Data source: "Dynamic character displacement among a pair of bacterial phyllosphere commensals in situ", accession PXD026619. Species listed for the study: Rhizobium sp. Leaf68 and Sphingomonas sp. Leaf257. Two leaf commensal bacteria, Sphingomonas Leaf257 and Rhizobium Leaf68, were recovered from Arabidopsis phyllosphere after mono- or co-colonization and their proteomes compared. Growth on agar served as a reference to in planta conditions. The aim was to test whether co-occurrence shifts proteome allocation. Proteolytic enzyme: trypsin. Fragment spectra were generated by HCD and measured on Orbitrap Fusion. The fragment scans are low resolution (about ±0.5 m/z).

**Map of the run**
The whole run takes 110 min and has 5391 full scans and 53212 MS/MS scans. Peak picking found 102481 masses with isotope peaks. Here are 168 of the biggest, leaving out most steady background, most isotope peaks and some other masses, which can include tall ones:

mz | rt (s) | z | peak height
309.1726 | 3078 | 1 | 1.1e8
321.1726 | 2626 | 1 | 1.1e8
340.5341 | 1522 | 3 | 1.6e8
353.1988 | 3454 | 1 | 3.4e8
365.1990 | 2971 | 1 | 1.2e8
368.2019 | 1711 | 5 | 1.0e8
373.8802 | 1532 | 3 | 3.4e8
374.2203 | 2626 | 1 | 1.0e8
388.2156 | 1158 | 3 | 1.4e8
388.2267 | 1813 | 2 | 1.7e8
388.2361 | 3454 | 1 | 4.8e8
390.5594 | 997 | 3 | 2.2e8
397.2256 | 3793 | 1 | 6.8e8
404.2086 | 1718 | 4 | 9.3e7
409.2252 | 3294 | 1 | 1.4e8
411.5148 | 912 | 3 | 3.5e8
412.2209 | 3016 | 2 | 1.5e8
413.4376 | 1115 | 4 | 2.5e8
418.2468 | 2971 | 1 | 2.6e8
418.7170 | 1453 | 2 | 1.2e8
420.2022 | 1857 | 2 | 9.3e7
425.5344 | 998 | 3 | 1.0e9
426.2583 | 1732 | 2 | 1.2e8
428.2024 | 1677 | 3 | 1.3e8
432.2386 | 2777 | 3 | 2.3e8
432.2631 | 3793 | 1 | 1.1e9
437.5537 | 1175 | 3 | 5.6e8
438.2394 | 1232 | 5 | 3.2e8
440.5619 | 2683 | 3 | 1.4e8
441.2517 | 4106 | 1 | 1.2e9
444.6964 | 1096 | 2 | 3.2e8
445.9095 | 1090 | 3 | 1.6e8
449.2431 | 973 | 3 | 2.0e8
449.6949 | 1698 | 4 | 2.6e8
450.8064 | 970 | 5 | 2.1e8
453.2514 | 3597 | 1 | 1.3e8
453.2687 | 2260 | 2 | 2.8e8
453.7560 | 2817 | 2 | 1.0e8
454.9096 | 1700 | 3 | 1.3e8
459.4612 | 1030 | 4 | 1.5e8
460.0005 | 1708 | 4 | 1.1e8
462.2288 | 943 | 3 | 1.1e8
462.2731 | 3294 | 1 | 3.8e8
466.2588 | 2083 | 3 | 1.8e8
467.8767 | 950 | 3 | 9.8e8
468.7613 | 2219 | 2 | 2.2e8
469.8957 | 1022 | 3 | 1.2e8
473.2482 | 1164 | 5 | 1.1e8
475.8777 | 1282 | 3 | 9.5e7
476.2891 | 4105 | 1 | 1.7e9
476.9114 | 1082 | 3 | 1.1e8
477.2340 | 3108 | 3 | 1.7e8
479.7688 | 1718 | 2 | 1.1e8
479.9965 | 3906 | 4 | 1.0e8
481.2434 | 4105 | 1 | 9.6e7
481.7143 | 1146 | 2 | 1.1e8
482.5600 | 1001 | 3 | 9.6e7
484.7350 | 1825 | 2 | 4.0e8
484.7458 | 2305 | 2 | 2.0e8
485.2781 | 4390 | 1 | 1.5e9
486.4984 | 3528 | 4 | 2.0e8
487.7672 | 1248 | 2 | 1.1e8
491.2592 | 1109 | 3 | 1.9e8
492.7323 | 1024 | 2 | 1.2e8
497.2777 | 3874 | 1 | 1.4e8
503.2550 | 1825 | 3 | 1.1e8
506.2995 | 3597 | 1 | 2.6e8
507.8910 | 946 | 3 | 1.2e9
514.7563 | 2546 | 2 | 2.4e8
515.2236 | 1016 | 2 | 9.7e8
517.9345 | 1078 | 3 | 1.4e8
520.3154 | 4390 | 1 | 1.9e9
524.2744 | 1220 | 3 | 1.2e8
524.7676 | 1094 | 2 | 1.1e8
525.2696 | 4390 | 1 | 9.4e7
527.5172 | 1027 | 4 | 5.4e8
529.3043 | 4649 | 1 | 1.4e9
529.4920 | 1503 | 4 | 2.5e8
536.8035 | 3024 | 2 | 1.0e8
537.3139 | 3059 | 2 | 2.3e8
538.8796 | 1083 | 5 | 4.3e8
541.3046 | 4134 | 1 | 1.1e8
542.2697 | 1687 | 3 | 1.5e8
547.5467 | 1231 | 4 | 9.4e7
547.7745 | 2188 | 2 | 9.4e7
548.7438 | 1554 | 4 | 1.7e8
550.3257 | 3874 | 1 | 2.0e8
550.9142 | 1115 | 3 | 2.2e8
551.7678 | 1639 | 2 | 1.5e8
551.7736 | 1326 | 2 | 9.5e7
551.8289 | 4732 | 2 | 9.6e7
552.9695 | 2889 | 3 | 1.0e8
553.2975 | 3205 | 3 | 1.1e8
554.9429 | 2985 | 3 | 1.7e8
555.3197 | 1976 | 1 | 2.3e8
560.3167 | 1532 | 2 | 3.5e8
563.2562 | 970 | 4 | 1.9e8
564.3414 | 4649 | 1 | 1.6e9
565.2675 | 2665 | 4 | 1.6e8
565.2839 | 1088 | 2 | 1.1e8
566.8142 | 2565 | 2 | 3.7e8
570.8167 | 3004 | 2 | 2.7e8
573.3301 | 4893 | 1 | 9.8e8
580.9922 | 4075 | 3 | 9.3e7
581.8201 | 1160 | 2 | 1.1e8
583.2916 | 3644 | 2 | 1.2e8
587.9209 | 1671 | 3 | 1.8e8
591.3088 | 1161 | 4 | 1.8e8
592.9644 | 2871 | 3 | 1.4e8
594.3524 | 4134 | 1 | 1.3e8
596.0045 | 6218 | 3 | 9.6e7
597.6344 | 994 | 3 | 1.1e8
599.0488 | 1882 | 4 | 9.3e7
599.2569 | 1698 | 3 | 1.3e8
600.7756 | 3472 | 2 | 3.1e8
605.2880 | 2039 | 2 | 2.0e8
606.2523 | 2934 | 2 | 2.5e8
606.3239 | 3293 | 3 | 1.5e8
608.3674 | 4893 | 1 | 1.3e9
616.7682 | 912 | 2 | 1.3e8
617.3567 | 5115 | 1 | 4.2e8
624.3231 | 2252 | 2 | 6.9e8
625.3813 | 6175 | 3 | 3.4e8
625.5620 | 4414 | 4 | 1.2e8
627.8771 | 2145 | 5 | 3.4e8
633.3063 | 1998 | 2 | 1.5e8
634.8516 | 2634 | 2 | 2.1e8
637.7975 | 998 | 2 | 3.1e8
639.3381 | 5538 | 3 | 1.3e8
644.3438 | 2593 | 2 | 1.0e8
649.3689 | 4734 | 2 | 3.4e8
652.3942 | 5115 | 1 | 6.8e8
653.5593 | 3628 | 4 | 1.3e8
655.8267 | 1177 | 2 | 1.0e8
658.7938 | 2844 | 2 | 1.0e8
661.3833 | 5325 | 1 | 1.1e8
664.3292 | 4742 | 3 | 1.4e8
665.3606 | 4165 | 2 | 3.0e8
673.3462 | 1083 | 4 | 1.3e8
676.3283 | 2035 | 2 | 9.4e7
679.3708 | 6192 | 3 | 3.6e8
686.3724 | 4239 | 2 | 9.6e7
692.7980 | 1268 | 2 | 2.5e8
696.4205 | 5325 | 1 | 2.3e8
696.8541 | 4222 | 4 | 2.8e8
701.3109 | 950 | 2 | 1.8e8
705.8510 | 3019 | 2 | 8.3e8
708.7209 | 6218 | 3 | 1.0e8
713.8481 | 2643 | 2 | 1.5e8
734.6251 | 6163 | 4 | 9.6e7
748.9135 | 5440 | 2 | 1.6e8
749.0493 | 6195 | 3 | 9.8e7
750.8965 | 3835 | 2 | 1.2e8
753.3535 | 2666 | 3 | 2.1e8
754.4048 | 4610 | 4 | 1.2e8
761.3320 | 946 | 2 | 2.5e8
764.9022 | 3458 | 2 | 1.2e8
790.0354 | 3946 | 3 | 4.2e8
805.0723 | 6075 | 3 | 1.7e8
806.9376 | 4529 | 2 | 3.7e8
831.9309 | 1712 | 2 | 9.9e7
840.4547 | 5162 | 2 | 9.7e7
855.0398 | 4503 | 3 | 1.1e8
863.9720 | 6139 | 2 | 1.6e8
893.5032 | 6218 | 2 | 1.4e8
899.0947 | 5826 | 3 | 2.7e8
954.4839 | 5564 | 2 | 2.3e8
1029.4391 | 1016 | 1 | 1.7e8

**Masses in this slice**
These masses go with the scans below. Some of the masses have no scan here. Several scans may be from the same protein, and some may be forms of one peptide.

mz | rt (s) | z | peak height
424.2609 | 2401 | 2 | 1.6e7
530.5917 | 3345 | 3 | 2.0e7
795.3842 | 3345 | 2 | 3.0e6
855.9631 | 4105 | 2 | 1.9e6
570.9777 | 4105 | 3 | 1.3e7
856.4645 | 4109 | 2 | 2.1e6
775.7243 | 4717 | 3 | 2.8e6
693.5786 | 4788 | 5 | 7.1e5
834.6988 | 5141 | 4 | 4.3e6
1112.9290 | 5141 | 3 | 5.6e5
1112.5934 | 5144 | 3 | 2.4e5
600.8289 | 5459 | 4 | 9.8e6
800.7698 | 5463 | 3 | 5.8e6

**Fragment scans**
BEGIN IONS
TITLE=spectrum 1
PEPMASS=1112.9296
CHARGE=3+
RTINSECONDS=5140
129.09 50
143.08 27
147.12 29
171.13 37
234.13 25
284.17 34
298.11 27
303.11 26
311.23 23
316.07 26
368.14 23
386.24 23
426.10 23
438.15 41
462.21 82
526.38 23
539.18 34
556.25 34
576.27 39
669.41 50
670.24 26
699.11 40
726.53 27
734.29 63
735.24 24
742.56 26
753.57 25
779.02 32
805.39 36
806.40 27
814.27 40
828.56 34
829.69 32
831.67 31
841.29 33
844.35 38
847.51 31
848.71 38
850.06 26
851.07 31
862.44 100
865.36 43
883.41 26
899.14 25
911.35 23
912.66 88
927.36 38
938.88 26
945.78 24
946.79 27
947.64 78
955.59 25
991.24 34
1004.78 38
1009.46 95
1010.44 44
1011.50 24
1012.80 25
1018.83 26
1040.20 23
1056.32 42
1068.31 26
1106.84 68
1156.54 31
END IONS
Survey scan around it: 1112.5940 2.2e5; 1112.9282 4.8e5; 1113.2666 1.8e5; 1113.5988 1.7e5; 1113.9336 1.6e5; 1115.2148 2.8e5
Suggested sequence: AVITGNLTIKDQTKPVTLNATFFGAGTNPMSK selected as M+1
Match probability: 0.98
From: YceI family protein (N4G62_11365, A0ABU5LRR0, Sphingomonas sanguinis)
Marked peaks: 129.09 [y1-18] | 143.08 [a2] | 147.12 [y1] | 171.13 [b2] | 234.13 [y2] | 284.17 [b3] | 462.21 [y4] | 556.25 [b6] | 576.27 [y5] | 669.41 [b7] | 670.24 [b7 M+1] | 734.29 [y7] | 735.24 [y7 M+1] | 742.56 [b14(2+)] | 805.39 [y8] | 862.44 [y9] | 883.41 [b9] | 947.64 [b18(2+)] | 991.24 [y19(2+)] | 1004.78 [b19(2+)] | 1009.46 [y10] | 1010.44 [y10 M+1] | 1040.20 [b20(2+)] | 1106.84 [precursor-18(3+)] | 1156.54 [y11]

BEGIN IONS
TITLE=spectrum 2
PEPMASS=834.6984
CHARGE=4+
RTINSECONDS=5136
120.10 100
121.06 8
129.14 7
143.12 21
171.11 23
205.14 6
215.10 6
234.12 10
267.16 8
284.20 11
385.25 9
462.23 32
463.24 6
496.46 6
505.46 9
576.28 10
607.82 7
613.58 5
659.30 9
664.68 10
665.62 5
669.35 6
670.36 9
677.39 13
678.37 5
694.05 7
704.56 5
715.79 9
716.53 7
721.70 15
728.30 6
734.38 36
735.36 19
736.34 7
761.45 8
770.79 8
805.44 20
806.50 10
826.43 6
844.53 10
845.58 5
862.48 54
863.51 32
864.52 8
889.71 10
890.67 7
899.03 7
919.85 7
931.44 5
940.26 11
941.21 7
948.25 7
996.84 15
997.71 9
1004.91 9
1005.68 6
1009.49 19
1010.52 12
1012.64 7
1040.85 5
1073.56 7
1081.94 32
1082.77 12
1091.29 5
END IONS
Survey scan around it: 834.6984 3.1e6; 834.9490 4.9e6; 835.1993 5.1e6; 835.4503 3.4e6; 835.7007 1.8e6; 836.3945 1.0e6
Suggested sequence: AVITGNLTIKDQTKPVTLNATFFGAGTNPMSK
Match probability: 0.99
From: YceI family protein (N4G62_11365, A0ABU5LRR0, Sphingomonas sanguinis)
Marked peaks: 120.10 [immonium F] | 129.14 [y1-18] | 143.12 [a2] | 171.11 [b2] | 234.12 [y2] | 284.20 [b3] | 385.25 [b4] | 462.23 [y4] | 463.24 [y4 M+1] | 505.46 [y10(2+)] | 576.28 [y5] | 659.30 [y6-18] | 669.35 [b7] | 670.36 [b19(3+)] | 677.39 [y6] | 734.38 [y7] | 735.36 [y7 M+1] | 805.44 [y8] | 806.50 [y8 M+1] | 844.53 [b24(3+) or y9-18] | 862.48 [y9] | 863.51 [y9 M+1] | 1004.91 [b19(2+)] | 1009.49 [y10] | 1010.52 [y10 M+1]

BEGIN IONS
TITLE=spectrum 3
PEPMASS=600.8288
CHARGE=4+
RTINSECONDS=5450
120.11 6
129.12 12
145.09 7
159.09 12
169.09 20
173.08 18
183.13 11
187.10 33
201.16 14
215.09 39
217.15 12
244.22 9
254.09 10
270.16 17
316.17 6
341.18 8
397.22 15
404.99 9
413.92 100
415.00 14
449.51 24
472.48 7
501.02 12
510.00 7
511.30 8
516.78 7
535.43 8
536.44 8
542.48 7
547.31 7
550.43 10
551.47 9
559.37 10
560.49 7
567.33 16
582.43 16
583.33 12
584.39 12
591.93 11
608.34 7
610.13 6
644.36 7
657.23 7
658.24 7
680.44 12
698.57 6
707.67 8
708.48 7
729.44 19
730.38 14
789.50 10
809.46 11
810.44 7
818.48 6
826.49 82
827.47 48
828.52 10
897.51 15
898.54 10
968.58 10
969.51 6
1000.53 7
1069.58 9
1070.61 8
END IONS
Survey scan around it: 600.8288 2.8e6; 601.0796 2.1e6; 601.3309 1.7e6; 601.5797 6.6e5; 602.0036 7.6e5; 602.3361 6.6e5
Suggested sequence: VDVTFKINDLSVTAAPFANHLK
Match probability: 0.99
From: YceI family protein (N4G62_11365, A0ABU5LRR0, Sphingomonas sanguinis)
Marked peaks: 120.11 [immonium F] | 129.12 [y1-18] | 187.10 [a2] | 215.09 [b2] | 397.22 [y3] | 413.92 [y7(2+)] | 449.51 [y8(2+)] | 511.30 [y4] | 516.78 [b9(2+)] | 535.43 [y10(2+)] | 582.43 [y5] | 729.44 [y6] | 809.46 [y7-17] | 810.44 [y7-17 M+1] | 826.49 [y7] | 827.47 [y7 M+1] | 897.51 [y8] | 898.54 [y8 M+1] | 968.58 [y9] | 969.51 [y9 M+1] | 1069.58 [y10]

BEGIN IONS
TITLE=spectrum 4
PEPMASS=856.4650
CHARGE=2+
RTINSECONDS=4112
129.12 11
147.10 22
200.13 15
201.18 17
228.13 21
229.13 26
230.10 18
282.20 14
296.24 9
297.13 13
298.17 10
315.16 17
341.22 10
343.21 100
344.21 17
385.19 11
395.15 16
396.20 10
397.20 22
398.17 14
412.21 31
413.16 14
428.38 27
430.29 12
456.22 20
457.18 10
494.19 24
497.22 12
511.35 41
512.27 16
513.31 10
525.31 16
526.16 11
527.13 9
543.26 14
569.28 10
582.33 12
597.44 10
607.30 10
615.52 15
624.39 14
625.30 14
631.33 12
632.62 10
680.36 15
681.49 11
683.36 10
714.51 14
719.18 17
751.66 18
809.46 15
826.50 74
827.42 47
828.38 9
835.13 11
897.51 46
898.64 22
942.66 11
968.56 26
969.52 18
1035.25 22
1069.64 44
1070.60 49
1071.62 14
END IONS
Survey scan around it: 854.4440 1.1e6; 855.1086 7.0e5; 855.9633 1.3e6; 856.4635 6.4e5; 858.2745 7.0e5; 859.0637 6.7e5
Suggested sequence: INDLSVTAAPFANHLK selected as M+1
Match probability: 0.99
From: YceI family protein (N4G62_11365, A0ABU5LRR0, Sphingomonas sanguinis)
Marked peaks: 129.12 [y1-18] | 147.10 [y1] | 200.13 [a2] | 228.13 [b2] | 315.16 [a3] | 343.21 [b3] | 397.20 [y3] | 456.22 [b4] | 511.35 [y4] | 512.27 [y4 M+1] | 525.31 [b5-18] | 543.26 [b5] | 582.33 [y5] | 624.39 [b6-18] | 809.46 [y7-17] | 826.50 [y7] | 827.42 [y7 M+1] | 897.51 [y8] | 898.64 [y8 M+1] | 968.56 [y9] | 969.52 [y9 M+1] | 1069.64 [y10]

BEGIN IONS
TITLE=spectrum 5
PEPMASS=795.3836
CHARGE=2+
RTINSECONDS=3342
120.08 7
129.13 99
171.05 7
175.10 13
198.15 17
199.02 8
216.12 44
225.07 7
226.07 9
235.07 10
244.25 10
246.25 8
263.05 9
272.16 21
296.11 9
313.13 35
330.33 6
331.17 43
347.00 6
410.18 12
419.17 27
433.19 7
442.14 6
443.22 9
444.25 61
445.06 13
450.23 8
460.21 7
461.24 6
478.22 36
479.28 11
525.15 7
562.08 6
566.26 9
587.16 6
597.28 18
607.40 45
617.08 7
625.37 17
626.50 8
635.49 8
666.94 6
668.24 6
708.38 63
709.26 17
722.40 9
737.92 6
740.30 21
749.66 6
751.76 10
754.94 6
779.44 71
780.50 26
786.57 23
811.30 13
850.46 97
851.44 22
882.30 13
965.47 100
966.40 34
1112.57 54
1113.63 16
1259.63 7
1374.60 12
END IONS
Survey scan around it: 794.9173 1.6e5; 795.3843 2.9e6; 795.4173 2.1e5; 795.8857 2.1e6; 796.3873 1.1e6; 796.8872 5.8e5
Suggested sequence: SKDFFDAATYPTAR
Match probability: 0.99
From: YceI family protein (N4G62_11365, A0ABU5LRR0, Sphingomonas sanguinis)
Marked peaks: 120.08 [immonium F] | 175.10 [y1] | 198.15 [b2-18] | 216.12 [b2] | 246.25 [y2] | 313.13 [b3-18] | 330.33 [y3-17] | 331.17 [b3] | 444.25 [y4] | 445.06 [y4 M+1] | 450.23 [a4] | 460.21 [b4-18] | 478.22 [b4] | 479.28 [b4 M+1] | 597.28 [a5] | 607.40 [y5] | 625.37 [b5] | 626.50 [b5 M+1] | 708.38 [y6] | 709.26 [y6 M+1] | 722.40 [b6-18] | 740.30 [b6] | 751.76 [y13(2+)] | 779.44 [y7] | 780.50 [y7 M+1] | 786.57 [precursor-18(2+)] | 811.30 [b7] | 850.46 [y8] | 851.44 [y8 M+1] | 882.30 [b8] | 965.47 [y9] | 966.40 [y9 M+1] | 1112.57 [y10] | 1113.63 [y10 M+1] | 1259.63 [y11] | 1374.60 [y12]

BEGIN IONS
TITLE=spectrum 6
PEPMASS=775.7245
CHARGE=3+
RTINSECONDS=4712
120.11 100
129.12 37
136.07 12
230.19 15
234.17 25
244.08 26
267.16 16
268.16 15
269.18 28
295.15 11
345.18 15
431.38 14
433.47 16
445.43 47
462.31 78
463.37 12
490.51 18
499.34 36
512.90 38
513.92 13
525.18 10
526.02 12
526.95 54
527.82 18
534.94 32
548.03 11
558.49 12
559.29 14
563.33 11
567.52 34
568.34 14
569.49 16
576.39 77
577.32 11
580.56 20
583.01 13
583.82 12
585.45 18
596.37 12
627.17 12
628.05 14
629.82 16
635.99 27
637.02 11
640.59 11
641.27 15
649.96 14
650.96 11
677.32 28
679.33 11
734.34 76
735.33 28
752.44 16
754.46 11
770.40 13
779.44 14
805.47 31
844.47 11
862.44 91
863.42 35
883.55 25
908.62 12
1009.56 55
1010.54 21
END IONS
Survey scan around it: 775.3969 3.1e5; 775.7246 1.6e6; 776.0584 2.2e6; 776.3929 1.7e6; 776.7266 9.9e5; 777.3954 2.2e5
Against scan 2, this peptide measures about 1010.61 Da lighter. Recurring here: scan 2's y2, y4, y5, y6, y7, y8, y9 and y10. Shifted by that mass, divided by the ion's charge: scan 2's b19(2+) to 499.34 (b9(2+) here).
Suggested sequence: DQTKPVTLNATFFGAGTNPMSK
Match probability: 0.99
From: YceI family protein (N4G62_11365, A0ABU5LRR0, Sphingomonas sanguinis)
Marked peaks: 120.11 [immonium F] | 129.12 [y1-18] | 234.17 [y2] | 244.08 [b2] | 345.18 [b3] | 462.31 [y4] | 463.37 [y4 M+1] | 499.34 [b9(2+)] | 534.94 [b10(2+)] | 559.29 [y5-17] | 576.39 [y5] | 577.32 [y5 M+1] | 585.45 [b11(2+)] | 649.96 [b12-18(2+)] | 677.32 [y6] | 734.34 [y7] | 735.33 [y7 M+1] | 770.40 [b7] | 805.47 [y8] | 844.47 [y9-18] | 862.44 [y9] | 863.42 [y9 M+1] | 883.55 [b8] | 1009.56 [y10] | 1010.54 [y10 M+1]

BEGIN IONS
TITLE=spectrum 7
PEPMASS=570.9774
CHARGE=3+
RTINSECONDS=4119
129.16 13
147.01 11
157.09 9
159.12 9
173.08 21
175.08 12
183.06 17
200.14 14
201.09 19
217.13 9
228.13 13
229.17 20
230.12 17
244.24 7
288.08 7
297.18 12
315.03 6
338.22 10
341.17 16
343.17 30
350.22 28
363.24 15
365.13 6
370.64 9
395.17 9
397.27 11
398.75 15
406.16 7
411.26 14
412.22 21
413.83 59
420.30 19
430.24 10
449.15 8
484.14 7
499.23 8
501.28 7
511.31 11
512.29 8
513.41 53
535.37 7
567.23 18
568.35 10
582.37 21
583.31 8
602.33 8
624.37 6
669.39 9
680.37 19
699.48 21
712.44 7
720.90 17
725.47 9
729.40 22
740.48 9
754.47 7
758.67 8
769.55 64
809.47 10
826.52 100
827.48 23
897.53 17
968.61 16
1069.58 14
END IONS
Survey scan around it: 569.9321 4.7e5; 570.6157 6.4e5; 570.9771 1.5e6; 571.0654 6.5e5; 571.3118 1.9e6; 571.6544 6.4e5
Against scan 3, the neutral mass is about 689.38 Da lighter. Shared peaks include that scan's y6, y7, y7(2+), y8, y8(2+), y9, y10 and y10(2+).
Suggested sequence: INDLSVTAAPFANHLK
Match probability: 0.99
From: YceI family protein (N4G62_11365, A0ABU5LRR0, Sphingomonas sanguinis)
Marked peaks: 129.16 [y1-18] | 147.01 [y1] | 200.14 [a2] | 228.13 [b2] | 343.17 [b3] | 365.13 [y6(2+)] | 397.27 [y3] | 398.75 [b8-18(2+)] | 413.83 [y7(2+)] | 449.15 [y8(2+)] | 511.31 [y4] | 535.37 [y10(2+)] | 582.37 [y5] | 583.31 [y5 M+1] | 624.37 [b6-18] | 712.44 [y6-17] | 725.47 [b7-18] | 729.40 [y6] | 809.47 [y7-17] | 826.52 [y7] | 827.48 [y7 M+1] | 897.53 [y8] | 968.61 [y9] | 1069.58 [y10]

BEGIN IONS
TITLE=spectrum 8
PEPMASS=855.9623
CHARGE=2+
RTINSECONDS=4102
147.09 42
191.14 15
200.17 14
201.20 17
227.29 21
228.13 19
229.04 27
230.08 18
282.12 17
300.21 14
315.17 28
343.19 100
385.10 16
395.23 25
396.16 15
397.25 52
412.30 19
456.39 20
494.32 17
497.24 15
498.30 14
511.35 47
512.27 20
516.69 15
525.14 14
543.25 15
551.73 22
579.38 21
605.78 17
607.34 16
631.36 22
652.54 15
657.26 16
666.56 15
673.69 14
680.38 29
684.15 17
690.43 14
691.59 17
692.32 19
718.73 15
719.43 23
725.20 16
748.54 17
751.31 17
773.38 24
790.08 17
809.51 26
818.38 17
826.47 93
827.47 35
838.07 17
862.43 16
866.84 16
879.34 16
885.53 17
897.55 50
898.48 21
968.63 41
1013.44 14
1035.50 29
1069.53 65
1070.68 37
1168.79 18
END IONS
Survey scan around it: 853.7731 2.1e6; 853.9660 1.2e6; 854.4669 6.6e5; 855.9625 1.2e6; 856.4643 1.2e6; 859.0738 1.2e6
The same neutral mass as scan 7, at another charge and at about the same time. The peaks in common include that scan's b3, y1, y3, y4, y7, y8, y9 and y10.
Suggested sequence: INDLSVTAAPFANHLK
Match probability: 0.99
From: YceI family protein (N4G62_11365, A0ABU5LRR0, Sphingomonas sanguinis)
Marked peaks: 147.09 [y1] | 200.17 [a2] | 228.13 [b2] | 315.17 [a3] | 343.19 [b3] | 397.25 [y3] | 456.39 [b4] | 494.32 [y4-17] | 511.35 [y4] | 512.27 [y4 M+1] | 543.25 [b5] | 826.47 [y7] | 827.47 [y7 M+1] | 885.53 [b9] | 897.55 [y8] | 898.48 [y8 M+1] | 968.63 [y9] | 1069.53 [y10] | 1070.68 [y10 M+1] | 1168.79 [y11]

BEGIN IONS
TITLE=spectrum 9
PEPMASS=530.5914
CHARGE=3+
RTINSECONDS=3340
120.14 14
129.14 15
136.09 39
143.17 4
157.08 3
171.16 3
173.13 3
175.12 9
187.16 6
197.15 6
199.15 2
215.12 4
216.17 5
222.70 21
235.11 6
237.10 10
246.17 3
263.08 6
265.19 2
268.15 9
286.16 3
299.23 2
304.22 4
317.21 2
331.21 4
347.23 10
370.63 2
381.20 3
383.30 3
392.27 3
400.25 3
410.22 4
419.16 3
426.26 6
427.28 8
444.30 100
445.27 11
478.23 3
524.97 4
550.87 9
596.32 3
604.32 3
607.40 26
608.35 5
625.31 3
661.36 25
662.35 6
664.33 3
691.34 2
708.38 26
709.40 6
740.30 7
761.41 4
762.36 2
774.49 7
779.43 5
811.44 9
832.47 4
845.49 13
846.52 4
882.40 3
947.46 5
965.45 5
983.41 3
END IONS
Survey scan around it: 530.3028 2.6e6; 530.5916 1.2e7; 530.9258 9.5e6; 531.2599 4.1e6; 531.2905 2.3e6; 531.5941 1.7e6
Same neutral mass as scan 5, at another charge and at about the same time. The peaks in common include scan 5's b7, b8, y1, y2, y4, y5, y6 and y7.
Suggested sequence: SKDFFDAATYPTAR
Match probability: 0.99
From: YceI family protein (N4G62_11365, A0ABU5LRR0, Sphingomonas sanguinis)
Marked peaks: 120.14 [immonium F] | 136.09 [immonium Y] | 175.12 [y1] | 199.15 [b2-17] | 216.17 [b2] | 222.70 [y4(2+)] | 246.17 [y2] | 331.21 [b3] | 347.23 [y3] | 427.28 [y4-17] | 444.30 [y4] | 445.27 [y4 M+1] | 478.23 [b4] | 607.40 [y5] | 625.31 [b5] | 691.34 [y6-17] | 708.38 [y6] | 709.40 [y6 M+1] | 740.30 [b6] | 761.41 [y7-18] | 779.43 [y7] | 811.44 [b7] | 832.47 [y8-18] | 882.40 [b8] | 947.46 [y9-18] | 983.41 [b9]

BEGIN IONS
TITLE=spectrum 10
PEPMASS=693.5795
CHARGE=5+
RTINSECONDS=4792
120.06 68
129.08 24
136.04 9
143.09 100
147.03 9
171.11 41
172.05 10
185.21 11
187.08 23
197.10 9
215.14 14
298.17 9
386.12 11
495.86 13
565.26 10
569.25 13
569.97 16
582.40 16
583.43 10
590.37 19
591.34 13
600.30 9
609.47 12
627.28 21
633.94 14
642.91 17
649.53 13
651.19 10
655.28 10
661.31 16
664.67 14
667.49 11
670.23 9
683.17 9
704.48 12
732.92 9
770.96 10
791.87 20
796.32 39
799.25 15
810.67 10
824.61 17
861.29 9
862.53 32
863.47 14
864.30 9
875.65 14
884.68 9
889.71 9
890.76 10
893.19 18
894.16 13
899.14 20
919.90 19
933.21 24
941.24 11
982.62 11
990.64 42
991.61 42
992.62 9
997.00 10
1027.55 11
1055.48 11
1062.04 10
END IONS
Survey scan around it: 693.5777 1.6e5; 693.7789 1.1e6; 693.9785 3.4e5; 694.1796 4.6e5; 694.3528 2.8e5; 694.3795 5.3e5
Relative to scan 2, the neutral mass is about 128.10 Da heavier. Recurring here: scan 2's b2. Moved by the same mass: scan 2's y4 to 590.37 (y5 here), y5 to 704.48 (y6 here), y7 to 862.53 (y8 here), y9 to 990.64 (y10 here).
Suggested sequence: AVITGNLTIKDQTKPVTLNATFFGAGTNPMSKK
Match probability: 0.99
From: YceI family protein (N4G62_11365, A0ABU5LRR0, Sphingomonas sanguinis)
Marked peaks: 120.06 [immonium F] | 143.09 [a2] | 147.03 [y1] | 171.11 [b2] | 590.37 [y5] | 642.91 [y12(2+)] | 661.31 [y19(3+)] | 704.48 [y6] | 862.53 [y8] | 863.47 [y8 M+1] | 893.19 [y17(2+)] | 899.14 [y25(3+)] | 990.64 [y10]

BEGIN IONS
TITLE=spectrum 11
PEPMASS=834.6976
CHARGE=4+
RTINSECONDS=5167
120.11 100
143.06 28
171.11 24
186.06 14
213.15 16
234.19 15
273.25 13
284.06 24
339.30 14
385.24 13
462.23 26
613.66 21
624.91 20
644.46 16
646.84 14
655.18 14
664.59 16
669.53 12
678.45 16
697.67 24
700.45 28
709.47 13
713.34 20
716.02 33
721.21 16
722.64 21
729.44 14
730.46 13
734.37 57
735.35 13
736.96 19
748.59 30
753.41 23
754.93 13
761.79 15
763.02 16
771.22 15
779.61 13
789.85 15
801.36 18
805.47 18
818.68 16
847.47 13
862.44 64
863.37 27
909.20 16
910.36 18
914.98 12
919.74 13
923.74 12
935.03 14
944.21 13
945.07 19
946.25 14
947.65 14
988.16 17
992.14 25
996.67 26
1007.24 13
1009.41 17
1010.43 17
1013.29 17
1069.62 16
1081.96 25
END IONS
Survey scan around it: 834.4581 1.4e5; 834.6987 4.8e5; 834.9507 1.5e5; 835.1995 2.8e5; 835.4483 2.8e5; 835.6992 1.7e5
Same precursor as scan 2. The peaks in common include scan 2's b2, b4, y2, y4, y7, y8, y9 and y10.
Suggested sequence: AVITGNLTIKDQTKPVTLNATFFGAGTNPMSK
Match probability: 0.99
From: YceI family protein (N4G62_11365, A0ABU5LRR0, Sphingomonas sanguinis)
Marked peaks: 120.11 [immonium F] | 171.11 [b2] | 234.19 [y2] | 339.30 [y6(2+)] | 385.24 [b4] | 462.23 [y4] | 678.45 [b13(2+)] | 734.37 [y7] | 735.35 [y7 M+1] | 753.41 [b8-17] | 805.47 [y8] | 862.44 [y9] | 863.37 [y9 M+1] | 947.65 [b18(2+)] | 1009.41 [y10]

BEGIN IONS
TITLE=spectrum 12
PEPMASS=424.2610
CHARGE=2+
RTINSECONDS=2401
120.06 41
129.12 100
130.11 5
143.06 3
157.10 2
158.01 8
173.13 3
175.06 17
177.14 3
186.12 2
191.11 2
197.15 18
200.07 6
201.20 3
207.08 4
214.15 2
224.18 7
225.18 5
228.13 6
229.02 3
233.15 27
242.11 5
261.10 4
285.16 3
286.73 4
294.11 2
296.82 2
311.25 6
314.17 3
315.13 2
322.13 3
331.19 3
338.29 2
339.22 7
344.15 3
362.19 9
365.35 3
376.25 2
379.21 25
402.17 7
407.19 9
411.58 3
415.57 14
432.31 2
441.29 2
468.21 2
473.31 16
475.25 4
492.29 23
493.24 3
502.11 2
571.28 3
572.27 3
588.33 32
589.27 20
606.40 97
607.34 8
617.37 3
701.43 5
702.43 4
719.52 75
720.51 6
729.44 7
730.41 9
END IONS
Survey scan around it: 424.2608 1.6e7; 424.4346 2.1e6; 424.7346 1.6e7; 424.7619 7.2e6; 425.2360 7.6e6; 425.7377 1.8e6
Suggested sequence: KLNIGFR
Match probability: 0.99
From: YceI family protein (N4G62_11365, A0ABU5LRR0, Sphingomonas sanguinis)
Marked peaks: 120.06 [immonium F] | 157.10 [y1-18] | 158.01 [y1-17] | 175.06 [y1] | 214.15 [a2] | 224.18 [b2-18] | 242.11 [b2] | 322.13 [y2] | 338.29 [b3-18] | 339.22 [b3-17] | 362.19 [y3-17] | 379.21 [y3] | 415.57 [precursor-18(2+)] | 475.25 [y4-17] | 492.29 [y4] | 493.24 [y4 M+1] | 606.40 [y5] | 607.34 [y5 M+1] | 719.52 [y6] | 720.51 [y6 M+1]

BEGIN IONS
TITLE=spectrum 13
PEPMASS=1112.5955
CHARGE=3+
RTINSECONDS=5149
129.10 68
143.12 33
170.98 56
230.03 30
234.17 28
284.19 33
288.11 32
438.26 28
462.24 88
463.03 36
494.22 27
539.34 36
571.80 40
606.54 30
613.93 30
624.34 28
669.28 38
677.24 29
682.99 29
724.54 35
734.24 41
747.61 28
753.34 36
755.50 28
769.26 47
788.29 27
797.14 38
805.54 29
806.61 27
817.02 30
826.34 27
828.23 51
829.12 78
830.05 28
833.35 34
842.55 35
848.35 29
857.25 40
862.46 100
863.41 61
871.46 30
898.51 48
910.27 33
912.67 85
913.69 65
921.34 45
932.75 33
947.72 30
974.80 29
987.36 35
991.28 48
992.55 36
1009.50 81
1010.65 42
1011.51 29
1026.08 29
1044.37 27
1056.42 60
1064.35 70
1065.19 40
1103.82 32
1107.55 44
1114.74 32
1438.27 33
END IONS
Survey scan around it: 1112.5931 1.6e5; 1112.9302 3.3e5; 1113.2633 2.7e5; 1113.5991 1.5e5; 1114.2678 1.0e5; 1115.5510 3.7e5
Same neutral mass as scan 2, at another charge and at about the same time. The peaks in common include scan 2's b7, y2, y4, y6, y7, y8, y9 and y10.
Suggested sequence: AVITGNLTIKDQTKPVTLNATFFGAGTNPMSK
Match probability: 0.90
From: YceI family protein (N4G62_11365, A0ABU5LRR0, Sphingomonas sanguinis)
Marked peaks: 129.10 [y1-18] | 143.12 [a2] | 170.98 [b2] | 234.17 [y2] | 284.19 [b3] | 462.24 [y4] | 669.28 [b7] | 677.24 [y6] | 734.24 [y7] | 788.29 [y8-17] | 805.54 [y8] | 829.12 [y16(2+)] | 862.46 [y9] | 863.41 [y9 M+1] | 947.72 [b18(2+)] | 991.28 [y19(2+) or b29(3+)] | 1009.50 [y10] | 1010.65 [y10 M+1] | 1438.27 [b28(2+)]

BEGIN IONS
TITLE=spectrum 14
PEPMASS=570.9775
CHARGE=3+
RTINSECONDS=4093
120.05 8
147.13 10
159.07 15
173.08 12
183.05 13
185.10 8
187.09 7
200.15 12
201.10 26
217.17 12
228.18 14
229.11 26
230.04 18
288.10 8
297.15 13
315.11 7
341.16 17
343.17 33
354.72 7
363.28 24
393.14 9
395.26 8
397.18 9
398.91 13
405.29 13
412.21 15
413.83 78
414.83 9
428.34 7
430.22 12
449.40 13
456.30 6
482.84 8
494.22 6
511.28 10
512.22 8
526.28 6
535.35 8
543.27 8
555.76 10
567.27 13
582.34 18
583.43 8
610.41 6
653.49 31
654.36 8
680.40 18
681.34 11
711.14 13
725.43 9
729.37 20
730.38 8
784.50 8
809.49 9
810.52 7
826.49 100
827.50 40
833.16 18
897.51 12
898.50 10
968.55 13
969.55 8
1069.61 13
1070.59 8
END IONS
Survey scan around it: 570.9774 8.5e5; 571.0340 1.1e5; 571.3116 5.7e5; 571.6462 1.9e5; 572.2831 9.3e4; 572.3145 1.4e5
The same precursor as scan 7 and at about the same time. Shared peaks include that scan's y6, y7, y7(2+), y8, y8(2+), y9, y10 and y10(2+).
Suggested sequence: INDLSVTAAPFANHLK
Match probability: 0.99
From: YceI family protein (N4G62_11365, A0ABU5LRR0, Sphingomonas sanguinis)
Marked peaks: 120.05 [immonium F] | 147.13 [y1] | 200.15 [a2] | 228.18 [b2] | 315.11 [a3] | 343.17 [b3] | 397.18 [y3] | 398.91 [b8-18(2+)] | 413.83 [y7(2+)] | 428.34 [a4] | 449.40 [y8(2+)] | 456.30 [b4] | 482.84 [b10-18(2+)] | 494.22 [y4-17] | 511.28 [y4] | 535.35 [y10(2+)] | 543.27 [b5] | 582.34 [y5] | 583.43 [y5 M+1] | 725.43 [b7-18] | 729.37 [y6] | 730.38 [y6 M+1] | 809.49 [y7-17] | 826.49 [y7] | 827.50 [y7 M+1] | 897.51 [y8] | 968.55 [y9] | 969.55 [y9 M+1] | 1069.61 [y10] | 1070.59 [y10 M+1]

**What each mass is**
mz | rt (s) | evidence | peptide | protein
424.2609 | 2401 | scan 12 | KLNIGFR | YceI family protein (A0ABU5LRR0)
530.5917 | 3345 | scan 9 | SKDFFDAATYPTAR | YceI family protein (A0ABU5LRR0)
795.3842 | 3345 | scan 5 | SKDFFDAATYPTAR | YceI family protein (A0ABU5LRR0)
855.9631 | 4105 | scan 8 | INDLSVTAAPFANHLK | YceI family protein (A0ABU5LRR0)
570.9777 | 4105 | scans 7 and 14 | INDLSVTAAPFANHLK | YceI family protein (A0ABU5LRR0)
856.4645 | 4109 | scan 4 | INDLSVTAAPFANHLK selected as M+1 | YceI family protein (A0ABU5LRR0)
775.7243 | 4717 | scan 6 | DQTKPVTLNATFFGAGTNPMSK | YceI family protein (A0ABU5LRR0)
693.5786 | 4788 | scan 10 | AVITGNLTIKDQTKPVTLNATFFGAGTNPMSKK | YceI family protein (A0ABU5LRR0)
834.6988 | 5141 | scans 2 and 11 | AVITGNLTIKDQTKPVTLNATFFGAGTNPMSK | YceI family protein (A0ABU5LRR0)
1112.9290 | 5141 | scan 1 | AVITGNLTIKDQTKPVTLNATFFGAGTNPMSK selected as M+1 | YceI family protein (A0ABU5LRR0)
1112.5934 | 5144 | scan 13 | AVITGNLTIKDQTKPVTLNATFFGAGTNPMSK | YceI family protein (A0ABU5LRR0)
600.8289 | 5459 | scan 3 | VDVTFKINDLSVTAAPFANHLK | YceI family protein (A0ABU5LRR0)
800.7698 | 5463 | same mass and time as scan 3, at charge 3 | VDVTFKINDLSVTAAPFANHLK | YceI family protein (A0ABU5LRR0)

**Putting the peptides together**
- Scans 1, 2, 3, 4, 5, 6, 7, 8, 9, 10, 11, 12, 13 and 14: 7 peptides of YceI family protein (N4G62_11365, A0ABU5LRR0, Sphingomonas sanguinis). These scans cover residues 82-117 and 130-168 of its 202 residues.